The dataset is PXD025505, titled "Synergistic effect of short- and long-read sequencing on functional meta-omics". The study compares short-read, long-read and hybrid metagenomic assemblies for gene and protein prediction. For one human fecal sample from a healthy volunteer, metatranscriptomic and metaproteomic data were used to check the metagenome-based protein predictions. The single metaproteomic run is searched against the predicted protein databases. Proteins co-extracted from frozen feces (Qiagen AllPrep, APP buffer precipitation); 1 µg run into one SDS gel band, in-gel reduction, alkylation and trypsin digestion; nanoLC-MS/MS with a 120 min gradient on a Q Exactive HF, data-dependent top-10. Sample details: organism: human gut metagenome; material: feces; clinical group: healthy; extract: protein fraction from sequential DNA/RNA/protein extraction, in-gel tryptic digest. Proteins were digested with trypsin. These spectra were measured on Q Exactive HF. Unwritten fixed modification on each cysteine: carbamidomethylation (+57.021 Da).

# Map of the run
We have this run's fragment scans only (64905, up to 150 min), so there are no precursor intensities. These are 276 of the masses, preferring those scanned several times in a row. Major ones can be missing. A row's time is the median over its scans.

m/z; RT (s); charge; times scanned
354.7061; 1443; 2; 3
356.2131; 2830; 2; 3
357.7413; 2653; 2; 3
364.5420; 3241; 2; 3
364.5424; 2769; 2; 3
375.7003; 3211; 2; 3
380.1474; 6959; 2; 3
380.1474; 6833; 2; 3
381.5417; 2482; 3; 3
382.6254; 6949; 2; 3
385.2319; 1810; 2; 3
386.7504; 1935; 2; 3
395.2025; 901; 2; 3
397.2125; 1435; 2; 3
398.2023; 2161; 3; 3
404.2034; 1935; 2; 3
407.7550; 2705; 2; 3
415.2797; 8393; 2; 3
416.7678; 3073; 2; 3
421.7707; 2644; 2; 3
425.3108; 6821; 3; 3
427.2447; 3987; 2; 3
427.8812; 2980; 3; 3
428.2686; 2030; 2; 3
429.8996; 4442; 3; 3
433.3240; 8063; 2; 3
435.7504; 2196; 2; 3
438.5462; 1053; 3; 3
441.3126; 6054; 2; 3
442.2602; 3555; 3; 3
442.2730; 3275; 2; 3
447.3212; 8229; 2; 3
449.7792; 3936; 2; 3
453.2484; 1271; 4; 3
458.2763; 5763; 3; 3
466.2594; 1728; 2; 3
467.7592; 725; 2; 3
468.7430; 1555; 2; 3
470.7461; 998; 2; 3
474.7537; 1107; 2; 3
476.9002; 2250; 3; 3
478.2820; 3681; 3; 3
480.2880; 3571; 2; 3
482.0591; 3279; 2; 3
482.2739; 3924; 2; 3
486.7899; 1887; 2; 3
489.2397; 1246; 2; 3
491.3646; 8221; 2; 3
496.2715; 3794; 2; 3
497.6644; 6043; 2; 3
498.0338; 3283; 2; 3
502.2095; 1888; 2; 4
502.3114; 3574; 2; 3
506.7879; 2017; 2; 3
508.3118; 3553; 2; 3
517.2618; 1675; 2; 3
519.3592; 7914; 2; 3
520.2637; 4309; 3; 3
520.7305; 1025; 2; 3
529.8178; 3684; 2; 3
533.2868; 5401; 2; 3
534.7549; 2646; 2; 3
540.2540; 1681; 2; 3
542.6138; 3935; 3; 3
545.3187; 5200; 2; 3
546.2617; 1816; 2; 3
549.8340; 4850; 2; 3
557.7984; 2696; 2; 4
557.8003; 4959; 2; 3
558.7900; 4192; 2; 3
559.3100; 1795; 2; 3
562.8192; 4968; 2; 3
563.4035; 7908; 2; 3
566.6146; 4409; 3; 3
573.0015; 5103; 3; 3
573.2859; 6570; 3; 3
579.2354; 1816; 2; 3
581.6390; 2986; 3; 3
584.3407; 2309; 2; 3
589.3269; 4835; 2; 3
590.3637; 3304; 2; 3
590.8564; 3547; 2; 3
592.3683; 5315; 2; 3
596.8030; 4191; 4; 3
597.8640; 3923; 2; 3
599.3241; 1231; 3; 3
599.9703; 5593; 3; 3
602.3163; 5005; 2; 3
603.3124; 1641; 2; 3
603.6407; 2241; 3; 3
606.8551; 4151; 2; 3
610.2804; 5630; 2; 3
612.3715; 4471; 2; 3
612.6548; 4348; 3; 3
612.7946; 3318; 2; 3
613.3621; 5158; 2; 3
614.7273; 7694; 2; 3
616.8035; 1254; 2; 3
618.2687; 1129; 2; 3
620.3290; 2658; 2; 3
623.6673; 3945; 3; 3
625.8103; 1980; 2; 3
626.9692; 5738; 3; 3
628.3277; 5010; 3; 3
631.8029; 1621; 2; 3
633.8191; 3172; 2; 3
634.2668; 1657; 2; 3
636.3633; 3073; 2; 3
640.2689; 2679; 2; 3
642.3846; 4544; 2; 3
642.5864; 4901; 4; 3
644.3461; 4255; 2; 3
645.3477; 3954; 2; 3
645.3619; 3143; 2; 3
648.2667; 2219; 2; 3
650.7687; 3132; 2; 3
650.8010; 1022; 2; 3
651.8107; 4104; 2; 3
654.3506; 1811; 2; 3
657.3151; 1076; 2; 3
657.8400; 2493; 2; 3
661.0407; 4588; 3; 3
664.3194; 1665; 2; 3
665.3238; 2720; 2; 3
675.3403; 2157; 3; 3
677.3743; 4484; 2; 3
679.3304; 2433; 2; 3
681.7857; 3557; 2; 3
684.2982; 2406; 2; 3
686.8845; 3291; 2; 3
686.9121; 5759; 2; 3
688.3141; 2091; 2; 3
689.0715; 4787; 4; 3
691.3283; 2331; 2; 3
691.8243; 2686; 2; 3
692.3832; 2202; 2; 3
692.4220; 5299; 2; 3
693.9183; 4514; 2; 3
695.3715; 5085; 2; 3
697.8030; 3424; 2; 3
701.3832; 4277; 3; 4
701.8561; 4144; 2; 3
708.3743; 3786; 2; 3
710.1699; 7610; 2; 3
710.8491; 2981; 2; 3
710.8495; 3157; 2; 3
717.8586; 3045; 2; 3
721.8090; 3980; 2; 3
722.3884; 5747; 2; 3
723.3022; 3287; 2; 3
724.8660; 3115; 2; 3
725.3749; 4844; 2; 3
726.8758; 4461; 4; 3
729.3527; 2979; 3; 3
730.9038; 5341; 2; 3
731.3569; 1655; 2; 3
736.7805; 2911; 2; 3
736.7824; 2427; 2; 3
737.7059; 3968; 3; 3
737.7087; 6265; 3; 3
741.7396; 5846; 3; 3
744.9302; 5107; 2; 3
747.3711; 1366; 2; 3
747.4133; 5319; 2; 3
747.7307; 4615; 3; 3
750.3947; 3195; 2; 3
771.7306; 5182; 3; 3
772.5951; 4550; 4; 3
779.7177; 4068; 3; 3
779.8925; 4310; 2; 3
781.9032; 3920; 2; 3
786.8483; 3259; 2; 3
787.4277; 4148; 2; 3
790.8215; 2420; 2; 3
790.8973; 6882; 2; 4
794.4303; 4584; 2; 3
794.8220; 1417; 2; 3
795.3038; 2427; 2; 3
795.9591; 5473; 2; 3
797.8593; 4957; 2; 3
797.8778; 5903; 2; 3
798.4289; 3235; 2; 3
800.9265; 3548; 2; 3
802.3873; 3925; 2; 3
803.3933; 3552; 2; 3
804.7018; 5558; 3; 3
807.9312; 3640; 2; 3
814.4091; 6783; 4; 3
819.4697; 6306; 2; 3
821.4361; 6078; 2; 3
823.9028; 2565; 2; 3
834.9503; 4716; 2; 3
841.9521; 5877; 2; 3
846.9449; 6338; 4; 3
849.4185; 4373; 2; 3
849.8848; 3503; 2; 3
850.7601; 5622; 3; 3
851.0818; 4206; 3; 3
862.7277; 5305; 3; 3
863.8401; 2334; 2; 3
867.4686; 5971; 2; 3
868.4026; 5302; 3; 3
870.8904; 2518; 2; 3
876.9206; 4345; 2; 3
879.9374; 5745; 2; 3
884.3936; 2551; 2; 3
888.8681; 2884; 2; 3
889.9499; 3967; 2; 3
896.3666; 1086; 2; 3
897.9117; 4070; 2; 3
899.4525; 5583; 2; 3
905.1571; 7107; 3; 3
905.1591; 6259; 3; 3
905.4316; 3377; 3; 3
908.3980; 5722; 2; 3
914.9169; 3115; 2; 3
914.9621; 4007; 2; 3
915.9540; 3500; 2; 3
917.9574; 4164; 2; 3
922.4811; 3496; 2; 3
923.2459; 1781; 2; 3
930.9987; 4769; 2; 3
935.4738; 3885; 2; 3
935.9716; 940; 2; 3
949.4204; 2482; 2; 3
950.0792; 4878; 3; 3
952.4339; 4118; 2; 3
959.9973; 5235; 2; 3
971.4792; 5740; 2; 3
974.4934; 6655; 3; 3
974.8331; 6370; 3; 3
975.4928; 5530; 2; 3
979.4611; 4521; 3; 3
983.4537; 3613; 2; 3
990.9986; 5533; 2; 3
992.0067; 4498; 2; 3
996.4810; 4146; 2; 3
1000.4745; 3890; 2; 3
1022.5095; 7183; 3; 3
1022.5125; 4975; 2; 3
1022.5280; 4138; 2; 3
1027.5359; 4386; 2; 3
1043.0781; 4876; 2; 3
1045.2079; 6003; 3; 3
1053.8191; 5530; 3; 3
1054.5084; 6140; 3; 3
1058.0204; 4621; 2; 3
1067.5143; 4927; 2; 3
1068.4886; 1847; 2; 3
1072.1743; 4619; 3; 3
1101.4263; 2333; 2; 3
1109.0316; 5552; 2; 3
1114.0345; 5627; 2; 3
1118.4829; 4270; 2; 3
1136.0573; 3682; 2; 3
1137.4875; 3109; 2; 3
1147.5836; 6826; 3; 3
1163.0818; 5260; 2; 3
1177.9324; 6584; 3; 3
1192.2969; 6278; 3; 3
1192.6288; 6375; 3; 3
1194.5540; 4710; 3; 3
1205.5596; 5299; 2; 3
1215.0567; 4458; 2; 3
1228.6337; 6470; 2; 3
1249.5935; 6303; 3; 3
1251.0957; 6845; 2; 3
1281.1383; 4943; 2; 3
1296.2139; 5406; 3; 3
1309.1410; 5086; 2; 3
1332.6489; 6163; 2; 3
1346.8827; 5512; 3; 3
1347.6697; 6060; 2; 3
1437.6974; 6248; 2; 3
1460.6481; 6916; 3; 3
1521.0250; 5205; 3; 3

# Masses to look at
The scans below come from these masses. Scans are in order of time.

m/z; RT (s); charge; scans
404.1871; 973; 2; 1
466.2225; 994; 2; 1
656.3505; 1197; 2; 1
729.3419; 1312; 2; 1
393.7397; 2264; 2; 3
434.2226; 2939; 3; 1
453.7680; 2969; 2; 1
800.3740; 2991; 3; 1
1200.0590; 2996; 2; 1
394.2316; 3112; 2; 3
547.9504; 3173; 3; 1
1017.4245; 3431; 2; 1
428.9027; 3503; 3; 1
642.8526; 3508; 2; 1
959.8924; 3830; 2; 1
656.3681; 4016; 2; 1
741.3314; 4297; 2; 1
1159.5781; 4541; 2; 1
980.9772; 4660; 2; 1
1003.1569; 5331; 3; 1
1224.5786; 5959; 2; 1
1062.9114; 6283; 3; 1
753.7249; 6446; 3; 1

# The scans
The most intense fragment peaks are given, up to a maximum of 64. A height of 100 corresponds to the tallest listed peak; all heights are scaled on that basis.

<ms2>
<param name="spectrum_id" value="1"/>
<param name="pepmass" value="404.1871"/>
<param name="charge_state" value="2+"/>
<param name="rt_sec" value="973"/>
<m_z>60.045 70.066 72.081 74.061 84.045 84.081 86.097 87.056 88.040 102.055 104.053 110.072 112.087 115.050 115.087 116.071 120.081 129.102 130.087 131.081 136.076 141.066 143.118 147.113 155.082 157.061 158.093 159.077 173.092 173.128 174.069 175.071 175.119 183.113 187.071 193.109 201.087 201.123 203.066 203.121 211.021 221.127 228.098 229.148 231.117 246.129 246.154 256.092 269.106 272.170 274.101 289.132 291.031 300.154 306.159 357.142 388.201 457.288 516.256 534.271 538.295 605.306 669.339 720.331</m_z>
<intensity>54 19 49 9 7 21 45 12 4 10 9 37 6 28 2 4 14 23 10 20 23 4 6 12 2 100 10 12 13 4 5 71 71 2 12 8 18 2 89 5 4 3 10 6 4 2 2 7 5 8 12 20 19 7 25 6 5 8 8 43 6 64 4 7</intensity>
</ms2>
Call: SN[Deamidated]AEVMR
P(correct): 99%
Fragment assignments: 60.045 is a_1, 72.081 is Imm-V, 84.045 is Imm-E-H2O, 102.055 is Imm-E, 104.053 is Imm-M, 112.087 is Imm-R-NH3, 158.093 is y_1-NH3, 159.077 is internal N[Deamidated]A-CO, 173.092 is internal AE-CO, 175.071 is a_2, 175.119 is y_1, 187.071 is internal N[Deamidated]A, 201.087 is internal AE, 203.066 is b_2, 203.121 is internal VM-CO, 231.117 is internal VM, 256.092 is b_3-H2O, 274.101 is b_3, 289.132 is y_2-NH3, 300.154 is internal AEV, 306.159 is y_2, 388.201 is y_3-NH3, 516.256 is y_4-H2O, 534.271 is y_4, 605.306 is y_5, 720.331 is y_6

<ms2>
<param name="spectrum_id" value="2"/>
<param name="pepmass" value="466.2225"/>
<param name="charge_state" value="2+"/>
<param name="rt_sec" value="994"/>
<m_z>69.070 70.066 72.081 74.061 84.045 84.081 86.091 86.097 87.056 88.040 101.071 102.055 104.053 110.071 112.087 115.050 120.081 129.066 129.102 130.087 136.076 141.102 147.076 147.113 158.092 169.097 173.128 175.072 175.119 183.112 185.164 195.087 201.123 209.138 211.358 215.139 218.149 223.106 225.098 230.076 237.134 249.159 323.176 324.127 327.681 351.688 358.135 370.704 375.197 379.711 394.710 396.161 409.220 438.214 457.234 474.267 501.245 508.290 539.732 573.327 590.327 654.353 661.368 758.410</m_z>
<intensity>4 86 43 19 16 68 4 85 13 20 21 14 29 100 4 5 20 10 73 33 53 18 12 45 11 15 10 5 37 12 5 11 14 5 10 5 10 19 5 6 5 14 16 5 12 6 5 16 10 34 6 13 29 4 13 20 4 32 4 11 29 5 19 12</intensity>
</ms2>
Call: GGDGHVSFR
P(correct): 99%
Fragment assignments: 72.081 is Imm-V, 87.056 is a_2, 88.040 is Imm-D, 110.071 is Imm-H, 112.087 is Imm-R-NH3, 115.050 is b_2, 120.081 is Imm-F, 158.092 is y_1-NH3, 175.119 is y_1, 230.076 is b_3, 323.176 is y_5 2+, 351.688 is y_6 2+, 409.220 is y_3, 508.290 is y_4

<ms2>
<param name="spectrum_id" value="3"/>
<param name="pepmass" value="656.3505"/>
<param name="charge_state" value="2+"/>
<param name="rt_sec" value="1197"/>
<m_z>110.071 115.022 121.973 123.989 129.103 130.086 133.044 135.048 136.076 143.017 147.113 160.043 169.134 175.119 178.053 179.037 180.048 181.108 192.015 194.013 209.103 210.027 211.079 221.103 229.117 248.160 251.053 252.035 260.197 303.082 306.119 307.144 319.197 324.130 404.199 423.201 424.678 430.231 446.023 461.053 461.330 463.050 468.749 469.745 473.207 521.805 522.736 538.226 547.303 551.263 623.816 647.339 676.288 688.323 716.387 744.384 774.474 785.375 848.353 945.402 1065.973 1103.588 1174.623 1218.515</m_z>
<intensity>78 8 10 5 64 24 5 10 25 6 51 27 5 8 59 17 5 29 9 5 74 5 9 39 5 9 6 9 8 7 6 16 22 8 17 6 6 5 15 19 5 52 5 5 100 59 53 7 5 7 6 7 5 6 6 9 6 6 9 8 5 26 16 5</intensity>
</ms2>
Call: HADVDKVVEATK
P(correct): 99%
Fragment assignments: 110.071 is Imm-H, 129.103 is y_1-H2O, 130.086 is y_1-NH3, 147.113 is y_1, 181.108 is a_2, 209.103 is b_2, 248.160 is y_2, 306.119 is b_3-H2O, 319.197 is y_3, 324.130 is b_3, 423.201 is b_4, 430.231 is y_4-H2O, 538.226 is b_5, 547.303 is y_5, 647.339 is precursor-H2O 2+, 774.474 is y_7, 1103.588 is y_10, 1174.623 is y_11

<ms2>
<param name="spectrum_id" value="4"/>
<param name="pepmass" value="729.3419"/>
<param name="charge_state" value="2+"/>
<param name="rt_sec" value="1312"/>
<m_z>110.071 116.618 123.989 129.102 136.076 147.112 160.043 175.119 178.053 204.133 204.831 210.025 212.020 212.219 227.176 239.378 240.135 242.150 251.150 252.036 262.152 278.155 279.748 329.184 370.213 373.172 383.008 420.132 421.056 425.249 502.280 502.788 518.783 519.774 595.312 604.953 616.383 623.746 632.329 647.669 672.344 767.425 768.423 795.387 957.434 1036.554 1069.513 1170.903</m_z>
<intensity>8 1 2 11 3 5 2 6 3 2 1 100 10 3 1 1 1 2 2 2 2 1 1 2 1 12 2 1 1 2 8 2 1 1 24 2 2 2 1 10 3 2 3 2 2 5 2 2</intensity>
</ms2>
Call: unknown

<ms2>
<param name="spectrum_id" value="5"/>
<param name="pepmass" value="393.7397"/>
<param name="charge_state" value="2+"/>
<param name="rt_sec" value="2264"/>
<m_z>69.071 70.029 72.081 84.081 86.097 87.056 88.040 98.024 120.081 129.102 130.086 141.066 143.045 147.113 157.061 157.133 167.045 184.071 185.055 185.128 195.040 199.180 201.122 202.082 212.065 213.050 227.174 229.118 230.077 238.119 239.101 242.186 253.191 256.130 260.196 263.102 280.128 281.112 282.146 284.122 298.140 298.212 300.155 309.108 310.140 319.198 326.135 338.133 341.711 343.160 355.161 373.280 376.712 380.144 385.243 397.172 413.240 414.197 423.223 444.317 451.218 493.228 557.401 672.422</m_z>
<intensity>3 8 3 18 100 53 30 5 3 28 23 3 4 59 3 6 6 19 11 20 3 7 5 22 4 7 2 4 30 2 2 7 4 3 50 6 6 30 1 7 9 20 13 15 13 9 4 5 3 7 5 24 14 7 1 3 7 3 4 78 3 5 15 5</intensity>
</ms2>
Call: NDIALIK
P(correct): 50%
Other candidates: NDIALLK (confidence 50%)
Mass alone cannot separate the I and L versions.
Fragment assignments (top candidate): 84.081 is Imm-K-NH3, 86.097 is Imm-L/I, 87.056 is a_1, 88.040 is Imm-D, 129.102 is y_1-H2O, 130.086 is y_1-NH3, 147.113 is y_1, 157.133 is internal IA-CO, 185.128 is internal IA, 199.180 is internal LI-CO, 201.122 is internal DI-CO, 202.082 is a_2, 212.065 is b_2-H2O, 213.050 is b_2-NH3, 227.174 is internal LI, 229.118 is internal DI, 230.077 is b_2, 242.186 is y_2-H2O, 260.196 is y_2, 298.212 is internal IAL, 300.155 is internal DIA, 326.135 is b_3-NH3, 343.160 is b_3, 373.280 is y_3, 397.172 is b_4-NH3, 413.240 is internal DIAL, 414.197 is b_4, 444.317 is y_4, 557.401 is y_5, 672.422 is y_6

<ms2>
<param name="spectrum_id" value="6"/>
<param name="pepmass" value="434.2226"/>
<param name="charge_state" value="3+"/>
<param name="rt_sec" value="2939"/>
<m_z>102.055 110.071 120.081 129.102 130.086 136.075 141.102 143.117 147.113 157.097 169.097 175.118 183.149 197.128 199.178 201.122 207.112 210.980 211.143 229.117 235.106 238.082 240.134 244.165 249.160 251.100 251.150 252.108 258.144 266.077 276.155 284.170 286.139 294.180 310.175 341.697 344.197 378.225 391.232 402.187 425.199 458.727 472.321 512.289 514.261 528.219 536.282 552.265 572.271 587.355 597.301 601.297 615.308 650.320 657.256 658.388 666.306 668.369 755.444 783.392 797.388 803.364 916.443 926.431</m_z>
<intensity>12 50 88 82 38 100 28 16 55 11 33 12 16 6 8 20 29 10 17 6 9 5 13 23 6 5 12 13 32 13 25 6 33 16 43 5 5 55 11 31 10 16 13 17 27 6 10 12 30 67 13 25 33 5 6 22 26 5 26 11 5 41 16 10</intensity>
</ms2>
Call: VGDILHNFEQ[Deamidated]K
P(correct): 99%
Fragment assignments: 102.055 is Imm-E, 110.071 is Imm-H, 120.081 is Imm-F, 129.102 is a_2, 130.086 is y_1-NH3, 147.113 is y_1, 157.097 is b_2, 258.144 is y_2-H2O, 276.155 is y_2, 286.139 is internal GDI, 402.187 is y_6 2+, 458.727 is y_7 2+, 528.219 is internal HNFE, 552.265 is y_4, 601.297 is y_10 2+, 666.306 is y_5, 803.364 is y_6, 916.443 is y_7

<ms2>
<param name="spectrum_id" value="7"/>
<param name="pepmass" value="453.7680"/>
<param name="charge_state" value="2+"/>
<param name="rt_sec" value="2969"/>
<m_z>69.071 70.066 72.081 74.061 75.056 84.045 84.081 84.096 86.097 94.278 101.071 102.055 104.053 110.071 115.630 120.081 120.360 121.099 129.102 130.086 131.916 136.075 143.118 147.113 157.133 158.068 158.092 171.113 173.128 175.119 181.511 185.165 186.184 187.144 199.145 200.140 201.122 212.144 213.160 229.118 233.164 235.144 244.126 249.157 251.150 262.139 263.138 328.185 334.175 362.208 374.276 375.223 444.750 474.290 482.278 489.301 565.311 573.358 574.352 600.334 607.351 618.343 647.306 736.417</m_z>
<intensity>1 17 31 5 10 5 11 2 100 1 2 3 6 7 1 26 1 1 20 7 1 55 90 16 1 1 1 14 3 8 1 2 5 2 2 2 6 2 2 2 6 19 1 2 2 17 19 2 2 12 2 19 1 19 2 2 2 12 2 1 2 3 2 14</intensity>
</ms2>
Call: GIYVVLDK
P(correct): 99%
Fragment assignments: 72.081 is Imm-V, 84.081 is Imm-K-NH3, 86.097 is Imm-L/I, 129.102 is y_1-H2O, 130.086 is y_1-NH3, 136.075 is Imm-Y, 143.118 is a_2, 147.113 is y_1, 171.113 is b_2, 185.165 is internal VL-CO, 199.145 is internal VV, 201.122 is internal LD-CO, 213.160 is internal VL, 229.118 is internal LD, 235.144 is internal YV-CO, 244.126 is y_2-H2O, 262.139 is y_2, 263.138 is internal YV, 328.185 is internal VLD, 334.175 is b_3, 362.208 is internal YVV, 375.223 is y_3, 474.290 is y_4, 573.358 is y_5, 736.417 is y_6

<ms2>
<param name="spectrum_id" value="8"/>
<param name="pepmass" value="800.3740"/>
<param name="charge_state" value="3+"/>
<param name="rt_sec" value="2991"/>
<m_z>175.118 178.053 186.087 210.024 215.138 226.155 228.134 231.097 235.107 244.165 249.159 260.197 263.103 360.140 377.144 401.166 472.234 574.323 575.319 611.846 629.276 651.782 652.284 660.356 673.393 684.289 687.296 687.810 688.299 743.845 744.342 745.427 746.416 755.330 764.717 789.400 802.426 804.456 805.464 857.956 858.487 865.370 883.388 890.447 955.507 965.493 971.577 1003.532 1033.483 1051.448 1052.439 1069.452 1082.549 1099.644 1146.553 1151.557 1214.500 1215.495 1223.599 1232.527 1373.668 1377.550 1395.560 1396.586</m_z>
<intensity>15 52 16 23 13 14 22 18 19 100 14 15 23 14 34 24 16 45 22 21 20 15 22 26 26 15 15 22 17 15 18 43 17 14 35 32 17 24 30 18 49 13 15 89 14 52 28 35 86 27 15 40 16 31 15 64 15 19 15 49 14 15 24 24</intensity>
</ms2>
Call: ETTTNHAQADYYITEESSIPK selected as M+1
P(correct): 90%
Fragment assignments: 226.155 is y_2-H2O, 231.097 is b_2, 244.165 is y_2, 360.140 is internal TEE, 660.356 is y_6, 684.289 is b_6, 755.330 is b_7, 789.400 is y_7, 865.370 is b_8-H2O, 883.388 is b_8, 890.447 is y_8, 1003.532 is y_9, 1051.448 is b_10-H2O, 1052.439 is b_10-NH3, 1069.452 is b_10, 1214.500 is b_11-H2O, 1215.495 is b_11-NH3, 1232.527 is b_11

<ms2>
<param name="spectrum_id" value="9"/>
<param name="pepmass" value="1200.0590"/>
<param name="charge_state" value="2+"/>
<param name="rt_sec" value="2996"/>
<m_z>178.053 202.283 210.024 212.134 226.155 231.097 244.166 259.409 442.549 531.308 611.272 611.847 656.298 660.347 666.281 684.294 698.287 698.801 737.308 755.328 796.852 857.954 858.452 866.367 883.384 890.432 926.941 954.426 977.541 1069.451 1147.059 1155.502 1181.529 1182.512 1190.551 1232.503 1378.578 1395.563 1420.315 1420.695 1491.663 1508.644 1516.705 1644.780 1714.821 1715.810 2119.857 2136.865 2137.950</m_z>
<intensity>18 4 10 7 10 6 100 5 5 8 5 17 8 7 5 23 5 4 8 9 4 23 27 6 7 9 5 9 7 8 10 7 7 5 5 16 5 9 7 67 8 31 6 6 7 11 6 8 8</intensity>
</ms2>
Call: ETTTNHAQADYYITEESSIPK selected as M+1
P(correct): 90%
Fragment assignments: 226.155 is y_2-H2O, 231.097 is b_2, 244.166 is y_2, 531.308 is y_5, 656.298 is a_6, 660.347 is y_6, 666.281 is b_6-H2O, 684.294 is b_6, 698.287 is b_12 2+, 737.308 is b_7-H2O, 755.328 is b_7, 796.852 is b_14-NH3 2+, 866.367 is b_8-NH3, 883.384 is b_8, 890.432 is y_8, 954.426 is b_9, 1069.451 is b_10, 1190.551 is precursor-H2O 2+, 1232.503 is b_11, 1378.578 is b_12-NH3, 1395.563 is b_12, 1491.663 is b_13-NH3, 1508.644 is b_13, 1714.821 is y_15, 1715.810 is y_15 M+1, 2137.950 is b_19-NH3

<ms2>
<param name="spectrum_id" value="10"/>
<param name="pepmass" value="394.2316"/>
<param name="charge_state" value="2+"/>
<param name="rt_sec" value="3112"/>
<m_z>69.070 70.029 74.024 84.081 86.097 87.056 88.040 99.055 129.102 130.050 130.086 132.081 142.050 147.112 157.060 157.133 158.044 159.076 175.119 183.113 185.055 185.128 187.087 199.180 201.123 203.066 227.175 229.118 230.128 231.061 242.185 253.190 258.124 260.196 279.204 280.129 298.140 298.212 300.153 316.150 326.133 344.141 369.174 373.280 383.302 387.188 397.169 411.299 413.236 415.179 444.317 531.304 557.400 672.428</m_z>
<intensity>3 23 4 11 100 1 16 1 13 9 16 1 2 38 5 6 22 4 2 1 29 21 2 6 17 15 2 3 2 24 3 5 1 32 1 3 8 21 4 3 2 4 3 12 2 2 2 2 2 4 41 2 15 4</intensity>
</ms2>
Call: N[Deamidated]DIALIK
P(correct): 50%
Other candidates: N[Deamidated]DIALLK (confidence 50%)
Mass alone cannot separate the I and L versions.
Fragment assignments (top candidate): 84.081 is Imm-K-NH3, 86.097 is Imm-L/I, 88.040 is a_1, 129.102 is y_1-H2O, 130.086 is y_1-NH3, 147.112 is y_1, 157.133 is internal IA-CO, 185.128 is internal IA, 199.180 is internal LI-CO, 201.123 is internal DI-CO, 203.066 is a_2, 227.175 is internal LI, 229.118 is internal DI, 231.061 is b_2, 242.185 is y_2-H2O, 260.196 is y_2, 279.204 is y_5 2+, 298.212 is internal IAL, 300.153 is internal DIA, 316.150 is a_3, 326.133 is b_3-H2O, 344.141 is b_3, 373.280 is y_3, 387.188 is a_4, 397.169 is b_4-H2O, 411.299 is internal IALI, 413.236 is internal DIAL, 415.179 is b_4, 444.317 is y_4, 557.400 is y_5, 672.428 is y_6

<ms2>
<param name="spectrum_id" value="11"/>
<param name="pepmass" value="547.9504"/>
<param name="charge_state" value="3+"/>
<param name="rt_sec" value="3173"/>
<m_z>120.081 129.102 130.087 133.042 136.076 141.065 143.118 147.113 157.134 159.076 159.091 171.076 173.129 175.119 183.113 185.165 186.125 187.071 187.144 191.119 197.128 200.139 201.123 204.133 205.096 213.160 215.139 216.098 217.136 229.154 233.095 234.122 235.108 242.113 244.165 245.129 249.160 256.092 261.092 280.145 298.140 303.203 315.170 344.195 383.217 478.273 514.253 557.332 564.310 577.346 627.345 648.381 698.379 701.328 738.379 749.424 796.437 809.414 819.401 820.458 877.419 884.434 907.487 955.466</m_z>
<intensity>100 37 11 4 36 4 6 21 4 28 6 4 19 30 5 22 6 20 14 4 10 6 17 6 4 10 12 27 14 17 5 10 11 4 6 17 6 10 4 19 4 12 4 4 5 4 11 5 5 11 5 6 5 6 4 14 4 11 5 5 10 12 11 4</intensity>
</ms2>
Call: TNVLTASAGEAIMAHR
P(correct): 99%
Fragment assignments: 175.119 is y_1, 216.098 is b_2, 298.140 is b_3-NH3, 315.170 is b_3, 383.217 is y_3, 514.253 is y_4, 627.345 is y_5, 698.379 is y_6, 809.414 is y_7-H2O, 884.434 is y_8, 955.466 is y_9

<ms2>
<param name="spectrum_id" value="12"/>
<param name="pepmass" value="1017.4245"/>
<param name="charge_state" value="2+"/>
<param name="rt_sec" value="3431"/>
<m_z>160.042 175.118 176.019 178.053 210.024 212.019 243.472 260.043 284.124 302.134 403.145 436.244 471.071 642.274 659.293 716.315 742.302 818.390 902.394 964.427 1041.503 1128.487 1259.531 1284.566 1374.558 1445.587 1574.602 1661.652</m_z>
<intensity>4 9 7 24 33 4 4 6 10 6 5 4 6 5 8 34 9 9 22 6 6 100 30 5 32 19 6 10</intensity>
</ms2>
Call: EATASEADMPEWGPEEER
P(correct): 99%
Fragment assignments: 175.118 is y_1, 284.124 is b_3-H2O, 302.134 is b_3, 403.145 is internal SEAD, 642.274 is b_7-H2O, 659.293 is y_5, 716.315 is y_6, 902.394 is y_7, 1128.487 is y_9, 1259.531 is y_10, 1374.558 is y_11, 1445.587 is y_12, 1661.652 is y_14

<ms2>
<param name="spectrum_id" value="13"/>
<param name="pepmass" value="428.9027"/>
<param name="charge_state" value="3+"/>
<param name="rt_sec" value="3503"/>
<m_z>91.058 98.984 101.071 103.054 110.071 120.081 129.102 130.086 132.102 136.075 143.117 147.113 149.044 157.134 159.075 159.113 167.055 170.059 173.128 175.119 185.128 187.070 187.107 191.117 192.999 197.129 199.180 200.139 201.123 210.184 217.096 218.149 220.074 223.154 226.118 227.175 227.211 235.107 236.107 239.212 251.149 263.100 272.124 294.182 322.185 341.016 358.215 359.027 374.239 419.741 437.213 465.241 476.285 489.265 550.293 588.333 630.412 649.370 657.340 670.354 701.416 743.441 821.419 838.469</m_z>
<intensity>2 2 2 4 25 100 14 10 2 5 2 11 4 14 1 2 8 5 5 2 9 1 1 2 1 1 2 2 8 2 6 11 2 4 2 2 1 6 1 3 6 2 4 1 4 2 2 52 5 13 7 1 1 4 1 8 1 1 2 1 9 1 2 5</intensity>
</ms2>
Call: FDAIHIVDGVAK
P(correct): 99%
Fragment assignments: 110.071 is Imm-H, 120.081 is Imm-F, 129.102 is y_1-H2O, 130.086 is y_1-NH3, 147.113 is y_1, 157.134 is internal AI-CO, 159.075 is internal DA-CO, 159.113 is y_3 2+, 185.128 is internal AI, 187.070 is internal DA, 200.139 is y_2-H2O, 201.123 is y_2-NH3, 218.149 is y_2, 223.154 is internal IH-CO, 235.107 is a_2, 251.149 is internal IH, 263.100 is b_2, 272.124 is internal VDG, 322.185 is internal AIH, 374.239 is y_4, 419.741 is y_8 2+, 437.213 is internal DAIH, 465.241 is internal HIVD, 476.285 is y_9 2+, 489.265 is y_5, 588.333 is y_6, 701.416 is y_7, 838.469 is y_8

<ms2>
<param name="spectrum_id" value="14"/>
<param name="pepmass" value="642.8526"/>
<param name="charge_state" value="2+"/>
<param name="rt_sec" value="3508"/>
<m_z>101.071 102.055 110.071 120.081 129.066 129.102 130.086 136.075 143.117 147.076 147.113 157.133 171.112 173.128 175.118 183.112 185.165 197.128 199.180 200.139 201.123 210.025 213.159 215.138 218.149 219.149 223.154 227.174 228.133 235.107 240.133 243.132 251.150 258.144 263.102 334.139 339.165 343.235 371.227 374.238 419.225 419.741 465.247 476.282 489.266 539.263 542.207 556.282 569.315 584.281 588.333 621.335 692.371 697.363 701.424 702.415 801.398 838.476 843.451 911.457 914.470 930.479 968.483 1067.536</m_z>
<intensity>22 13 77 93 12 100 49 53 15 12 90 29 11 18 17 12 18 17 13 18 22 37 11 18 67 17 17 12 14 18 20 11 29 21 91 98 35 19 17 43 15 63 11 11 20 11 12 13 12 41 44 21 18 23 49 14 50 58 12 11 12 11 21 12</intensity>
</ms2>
The same neutral mass as scan 13, in a different charge state and at about the same time. Recurring here: that scan's y_2, y_4, y_5, y_6, y_7, y_8, y_8 2+ and y_9 2+.
Call: FDAIHIVDGVAK
P(correct): 99%
Fragment assignments: 110.071 is Imm-H, 120.081 is Imm-F, 129.102 is y_1-H2O, 130.086 is y_1-NH3, 143.117 is internal VA-CO, 147.113 is y_1, 171.112 is internal VA, 185.165 is internal IV-CO, 200.139 is y_2-H2O, 201.123 is y_2-NH3, 213.159 is internal IV, 218.149 is y_2, 223.154 is internal IH-CO, 228.133 is internal GVA, 235.107 is a_2, 251.150 is internal IH, 263.102 is b_2, 334.139 is b_3, 374.238 is y_4, 419.741 is y_8 2+, 465.247 is internal HIVD, 476.282 is y_9 2+, 489.266 is y_5, 556.282 is a_5, 569.315 is y_11 2+, 584.281 is b_5, 588.333 is y_6, 697.363 is b_6, 701.424 is y_7, 838.476 is y_8, 911.457 is b_8, 968.483 is b_9

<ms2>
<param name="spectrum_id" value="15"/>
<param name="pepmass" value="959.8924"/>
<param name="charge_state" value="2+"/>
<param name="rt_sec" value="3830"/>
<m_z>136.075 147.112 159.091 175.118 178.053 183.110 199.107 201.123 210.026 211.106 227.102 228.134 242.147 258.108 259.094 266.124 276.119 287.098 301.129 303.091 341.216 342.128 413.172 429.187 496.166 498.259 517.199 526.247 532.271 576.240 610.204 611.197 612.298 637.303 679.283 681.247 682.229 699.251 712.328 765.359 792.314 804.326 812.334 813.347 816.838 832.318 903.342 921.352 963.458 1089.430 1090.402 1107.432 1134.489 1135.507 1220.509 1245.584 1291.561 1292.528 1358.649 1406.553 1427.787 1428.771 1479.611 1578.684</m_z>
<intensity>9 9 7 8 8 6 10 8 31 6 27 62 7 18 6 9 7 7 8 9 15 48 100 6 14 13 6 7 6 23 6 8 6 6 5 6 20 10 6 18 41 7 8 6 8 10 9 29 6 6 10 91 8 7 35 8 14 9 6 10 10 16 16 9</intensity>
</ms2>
Call: GDNPEDAIWESEYHQE
P(correct): 99%
Fragment assignments: 136.075 is Imm-Y, 159.091 is Imm-W, 199.107 is internal PE-CO, 227.102 is internal PE, 258.108 is y_2-H2O, 259.094 is y_2-NH3, 266.124 is internal HQ, 276.119 is y_2, 287.098 is b_3, 301.129 is internal YH, 342.128 is internal PED, 413.172 is y_3, 429.187 is internal YHQ, 496.166 is b_5-NH3, 517.199 is internal SEYH, 526.247 is internal PEDAI, 576.240 is y_4, 610.204 is b_6-H2O, 611.197 is b_6-NH3, 681.247 is b_7-H2O, 682.229 is b_7-NH3, 699.251 is b_7, 712.328 is internal PEDAIW, 792.314 is y_6, 812.334 is b_8, 816.838 is y_13 2+, 903.342 is y_7-H2O, 921.352 is y_7, 1089.430 is y_8-H2O, 1090.402 is y_8-NH3, 1107.432 is y_8, 1220.509 is y_9, 1291.561 is y_10, 1406.553 is y_11

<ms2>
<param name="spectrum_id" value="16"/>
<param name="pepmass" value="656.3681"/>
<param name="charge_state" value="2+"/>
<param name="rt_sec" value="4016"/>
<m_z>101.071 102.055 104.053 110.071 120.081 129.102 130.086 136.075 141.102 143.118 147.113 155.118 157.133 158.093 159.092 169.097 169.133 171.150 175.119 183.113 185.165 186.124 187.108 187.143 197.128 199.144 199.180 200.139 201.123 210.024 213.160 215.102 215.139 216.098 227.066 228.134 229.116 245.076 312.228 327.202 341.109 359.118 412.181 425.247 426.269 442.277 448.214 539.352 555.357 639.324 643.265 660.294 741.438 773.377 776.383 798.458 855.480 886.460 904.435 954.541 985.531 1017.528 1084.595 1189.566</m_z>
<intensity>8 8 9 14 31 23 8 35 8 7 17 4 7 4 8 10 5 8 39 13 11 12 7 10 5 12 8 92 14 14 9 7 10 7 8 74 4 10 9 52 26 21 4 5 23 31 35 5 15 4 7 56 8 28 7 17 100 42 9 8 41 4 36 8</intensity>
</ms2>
Call: NIVVLLPDTGDR
P(correct): 99%
Fragment assignments: 158.093 is y_1-NH3, 171.150 is internal VV-CO, 175.119 is y_1, 185.165 is internal IV-CO, 199.144 is internal VV, 200.139 is a_2, 213.160 is internal IV, 228.134 is b_2, 312.228 is internal IVV, 327.202 is b_3, 426.269 is b_4, 448.214 is y_4, 539.352 is b_5, 643.265 is y_6-NH3, 660.294 is y_6, 773.377 is y_7, 886.460 is y_8, 985.531 is y_9, 1084.595 is y_10

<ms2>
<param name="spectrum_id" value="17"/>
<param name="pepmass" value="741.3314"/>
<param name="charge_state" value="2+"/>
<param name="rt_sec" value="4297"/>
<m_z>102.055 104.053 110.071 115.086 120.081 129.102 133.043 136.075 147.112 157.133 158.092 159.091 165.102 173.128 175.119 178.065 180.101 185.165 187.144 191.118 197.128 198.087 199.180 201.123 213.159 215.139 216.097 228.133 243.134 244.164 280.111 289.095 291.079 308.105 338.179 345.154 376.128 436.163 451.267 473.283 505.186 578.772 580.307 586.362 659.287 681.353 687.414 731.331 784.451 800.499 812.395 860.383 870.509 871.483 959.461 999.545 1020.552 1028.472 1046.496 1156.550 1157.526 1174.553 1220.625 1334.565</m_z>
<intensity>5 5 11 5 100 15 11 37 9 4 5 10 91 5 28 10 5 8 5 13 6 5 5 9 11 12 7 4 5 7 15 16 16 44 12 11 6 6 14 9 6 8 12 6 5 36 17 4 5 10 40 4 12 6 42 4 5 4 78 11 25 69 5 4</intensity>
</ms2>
Call: FCQSFMTELYR
P(correct): 99%
Fragment assignments: 102.055 is Imm-E, 104.053 is Imm-M, 120.081 is Imm-F, 133.043 is Imm-C(cam), 136.075 is Imm-Y, 158.092 is y_1-NH3, 175.119 is y_1, 198.087 is internal QS-H2O, 215.139 is internal EL-CO, 216.097 is internal QS, 243.134 is internal EL, 280.111 is a_2, 289.095 is internal CQ, 308.105 is b_2, 338.179 is y_2, 376.128 is internal CQS, 436.163 is b_3, 451.267 is y_3, 505.186 is b_4-H2O, 578.772 is y_9-H2O 2+, 580.307 is y_4, 659.287 is y_10-NH3 2+, 681.353 is y_5, 812.395 is y_6, 959.461 is y_7, 1046.496 is y_8, 1156.550 is y_9-H2O, 1157.526 is y_9-NH3, 1174.553 is y_9

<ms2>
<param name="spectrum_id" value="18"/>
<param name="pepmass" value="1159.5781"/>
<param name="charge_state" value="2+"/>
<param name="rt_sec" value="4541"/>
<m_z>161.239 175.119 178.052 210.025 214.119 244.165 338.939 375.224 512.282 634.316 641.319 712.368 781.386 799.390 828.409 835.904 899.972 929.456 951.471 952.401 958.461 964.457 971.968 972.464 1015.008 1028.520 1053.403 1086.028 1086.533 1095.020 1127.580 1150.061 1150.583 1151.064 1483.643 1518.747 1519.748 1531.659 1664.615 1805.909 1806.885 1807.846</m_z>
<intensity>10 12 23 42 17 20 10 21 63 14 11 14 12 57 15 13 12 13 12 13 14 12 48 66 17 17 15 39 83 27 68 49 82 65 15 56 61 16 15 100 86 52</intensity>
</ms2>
Call: NVVFGIRPEDIYDSAEHLDK selected as M+1
P(correct): 99%
Fragment assignments: 214.119 is b_2, 375.224 is y_3, 512.282 is y_4, 641.319 is y_5, 712.368 is y_6, 781.386 is y_7-H2O, 799.390 is y_7, 929.456 is y_16 2+, 971.968 is b_17 2+, 972.464 is b_17 2+ M+1, 1028.520 is b_18 2+, 1086.028 is b_19 2+, 1086.533 is b_19 2+ M+1, 1127.580 is b_10, 1150.061 is precursor-H2O 2+, 1150.583 is precursor-NH3 2+, 1518.747 is b_13, 1519.748 is b_13 M+1

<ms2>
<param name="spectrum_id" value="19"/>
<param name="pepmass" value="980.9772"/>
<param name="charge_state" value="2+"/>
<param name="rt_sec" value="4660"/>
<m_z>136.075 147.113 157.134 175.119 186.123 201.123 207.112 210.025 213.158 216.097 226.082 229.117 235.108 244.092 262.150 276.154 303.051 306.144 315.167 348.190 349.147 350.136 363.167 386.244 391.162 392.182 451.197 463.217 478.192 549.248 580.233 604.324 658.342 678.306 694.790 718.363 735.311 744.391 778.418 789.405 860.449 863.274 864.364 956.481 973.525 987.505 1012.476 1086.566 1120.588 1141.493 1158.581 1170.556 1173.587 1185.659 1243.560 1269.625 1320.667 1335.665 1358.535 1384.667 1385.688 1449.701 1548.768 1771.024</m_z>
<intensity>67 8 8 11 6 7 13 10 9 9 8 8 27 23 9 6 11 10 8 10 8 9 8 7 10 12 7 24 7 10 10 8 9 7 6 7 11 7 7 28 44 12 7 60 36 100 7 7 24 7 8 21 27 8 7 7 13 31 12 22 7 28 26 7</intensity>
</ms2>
Call: AYNEFSQFIAANNTLEK selected as M+1
P(correct): 99%
Fragment assignments: 136.075 is Imm-Y, 147.113 is y_1, 207.112 is a_2, 235.108 is b_2, 276.154 is y_2, 349.147 is b_3, 363.167 is internal FSQ, 478.192 is b_4, 604.324 is y_5, 718.363 is y_6, 789.405 is y_7, 860.449 is y_8, 956.481 is y_9-NH3, 973.525 is y_9, 1120.588 is y_10, 1335.665 is y_12

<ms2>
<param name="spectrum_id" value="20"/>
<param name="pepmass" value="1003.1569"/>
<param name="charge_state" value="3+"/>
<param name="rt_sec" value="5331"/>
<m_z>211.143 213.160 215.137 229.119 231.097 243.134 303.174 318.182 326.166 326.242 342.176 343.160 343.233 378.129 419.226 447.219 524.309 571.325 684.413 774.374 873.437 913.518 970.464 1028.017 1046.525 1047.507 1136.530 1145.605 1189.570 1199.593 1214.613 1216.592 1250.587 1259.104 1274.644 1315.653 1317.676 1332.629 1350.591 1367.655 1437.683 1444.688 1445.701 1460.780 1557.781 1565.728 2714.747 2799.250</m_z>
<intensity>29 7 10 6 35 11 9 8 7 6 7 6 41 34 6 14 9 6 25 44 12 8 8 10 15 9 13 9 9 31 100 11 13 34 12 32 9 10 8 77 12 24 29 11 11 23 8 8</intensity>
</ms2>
Call: unknown

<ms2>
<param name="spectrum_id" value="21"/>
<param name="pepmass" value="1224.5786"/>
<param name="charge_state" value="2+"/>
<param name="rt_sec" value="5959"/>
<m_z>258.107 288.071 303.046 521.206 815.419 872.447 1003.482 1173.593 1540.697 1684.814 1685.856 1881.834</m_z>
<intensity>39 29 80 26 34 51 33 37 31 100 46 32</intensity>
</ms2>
Call: VMQEFQ[Deamidated]PDWIVAMGGGSPIDAAK
P(correct): 25%
Other candidates: VMQ[Deamidated]EFQPDWIVAMGGGSPIDAAK (confidence 20%); VMQEFQPDWIVAMGGGSPIDAAK selected as M+1 (confidence 15%); something unlisted (confidence 40%)
A deamidated peptide is hard to tell from a heavier isotope of the unmodified one.
Fragment assignments (top candidate): 258.107 is internal QE, 815.419 is y_9, 872.447 is y_10, 1003.482 is y_11, 1173.593 is y_13, 1684.814 is y_17

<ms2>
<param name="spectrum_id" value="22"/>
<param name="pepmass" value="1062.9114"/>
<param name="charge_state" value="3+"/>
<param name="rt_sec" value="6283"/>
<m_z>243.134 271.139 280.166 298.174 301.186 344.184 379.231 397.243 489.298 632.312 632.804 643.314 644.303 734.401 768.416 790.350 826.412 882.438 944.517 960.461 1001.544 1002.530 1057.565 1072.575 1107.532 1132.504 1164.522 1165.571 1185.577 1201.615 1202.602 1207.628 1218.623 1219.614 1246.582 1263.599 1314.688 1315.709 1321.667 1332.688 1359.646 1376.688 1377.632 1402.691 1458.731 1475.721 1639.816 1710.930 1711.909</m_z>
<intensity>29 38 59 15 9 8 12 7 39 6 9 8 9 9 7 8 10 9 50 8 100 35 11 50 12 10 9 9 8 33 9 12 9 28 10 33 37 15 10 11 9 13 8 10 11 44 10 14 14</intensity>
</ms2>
Call: IGM[Oxidation]TQIFNADGVLVPVTVLEAGPCVVTQIK selected as M+1
P(correct): 90%
Fragment assignments: 243.134 is internal LE, 280.166 is internal PVT-H2O, 298.174 is internal PVT, 397.243 is internal VPVT, 489.298 is y_4, 643.314 is b_6-NH3, 944.517 is y_8, 1001.544 is y_9, 1072.575 is y_10, 1164.522 is b_11, 1201.615 is y_11, 1246.582 is b_12-NH3, 1263.599 is b_12, 1314.688 is y_12, 1359.646 is b_13-NH3, 1376.688 is b_13, 1458.731 is b_14-NH3, 1475.721 is b_14, 1710.930 is y_16

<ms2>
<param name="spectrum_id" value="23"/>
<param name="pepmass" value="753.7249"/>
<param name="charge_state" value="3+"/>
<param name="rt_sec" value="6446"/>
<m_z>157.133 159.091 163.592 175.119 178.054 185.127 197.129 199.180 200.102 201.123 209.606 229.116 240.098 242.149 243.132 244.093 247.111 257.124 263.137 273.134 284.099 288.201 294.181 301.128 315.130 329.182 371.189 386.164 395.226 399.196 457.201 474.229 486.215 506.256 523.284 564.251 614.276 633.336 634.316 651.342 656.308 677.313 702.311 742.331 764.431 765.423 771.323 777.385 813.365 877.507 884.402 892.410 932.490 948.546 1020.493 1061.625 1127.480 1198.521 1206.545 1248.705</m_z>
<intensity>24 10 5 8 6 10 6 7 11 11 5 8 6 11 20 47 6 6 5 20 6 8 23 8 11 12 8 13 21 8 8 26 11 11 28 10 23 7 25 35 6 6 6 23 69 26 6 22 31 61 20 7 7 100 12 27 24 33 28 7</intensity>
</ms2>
Call: AGDLEGAQAAQDAIAILQQTFK
P(correct): 99%
Fragment assignments: 157.133 is internal AI-CO, 185.127 is internal AI, 200.102 is internal AQ, 201.123 is internal DL-CO, 229.116 is internal DL, 242.149 is internal LQ, 243.132 is internal LE, 244.093 is b_3, 257.124 is internal QQ, 294.181 is y_2, 315.130 is internal AQD, 371.189 is internal LEGA, 386.164 is internal EGAQ, 395.226 is y_3, 399.196 is internal QAAQ, 486.215 is b_5, 506.256 is y_4-NH3, 523.284 is y_4, 614.276 is b_7, 633.336 is y_5-H2O, 634.316 is y_5-NH3, 651.342 is y_5, 742.331 is b_8, 764.431 is y_6, 813.365 is b_9, 877.507 is y_7, 884.402 is b_10, 948.546 is y_8, 1061.625 is y_9, 1127.480 is b_12, 1198.521 is b_13

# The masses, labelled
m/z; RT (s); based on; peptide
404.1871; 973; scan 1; SN[Deamidated]AEVMR
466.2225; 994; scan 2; GGDGHVSFR
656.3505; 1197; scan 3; HADVDKVVEATK
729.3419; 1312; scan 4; unknown
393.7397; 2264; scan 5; NDIALIK (I or L uncertain)
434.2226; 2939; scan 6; VGDILHNFEQ[Deamidated]K
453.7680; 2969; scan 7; GIYVVLDK
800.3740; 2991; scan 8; ETTTNHAQADYYITEESSIPK selected as M+1
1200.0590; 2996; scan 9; ETTTNHAQADYYITEESSIPK selected as M+1
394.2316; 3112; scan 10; N[Deamidated]DIALIK (I or L uncertain)
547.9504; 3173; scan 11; TNVLTASAGEAIMAHR
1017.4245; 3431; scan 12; EATASEADMPEWGPEEER
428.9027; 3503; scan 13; FDAIHIVDGVAK
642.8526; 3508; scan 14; FDAIHIVDGVAK
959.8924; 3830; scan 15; GDNPEDAIWESEYHQE
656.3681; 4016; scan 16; NIVVLLPDTGDR
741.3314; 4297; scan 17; FCQSFMTELYR
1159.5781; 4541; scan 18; NVVFGIRPEDIYDSAEHLDK selected as M+1
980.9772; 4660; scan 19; AYNEFSQFIAANNTLEK selected as M+1
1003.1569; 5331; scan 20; unknown
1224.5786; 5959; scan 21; VMQEFQ[Deamidated]PDWIVAMGGGSPIDAAK (only a guess)
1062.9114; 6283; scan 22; IGM[Oxidation]TQIFNADGVLVPVTVLEAGPCVVTQIK selected as M+1
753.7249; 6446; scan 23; AGDLEGAQAAQDAIAILQQTFK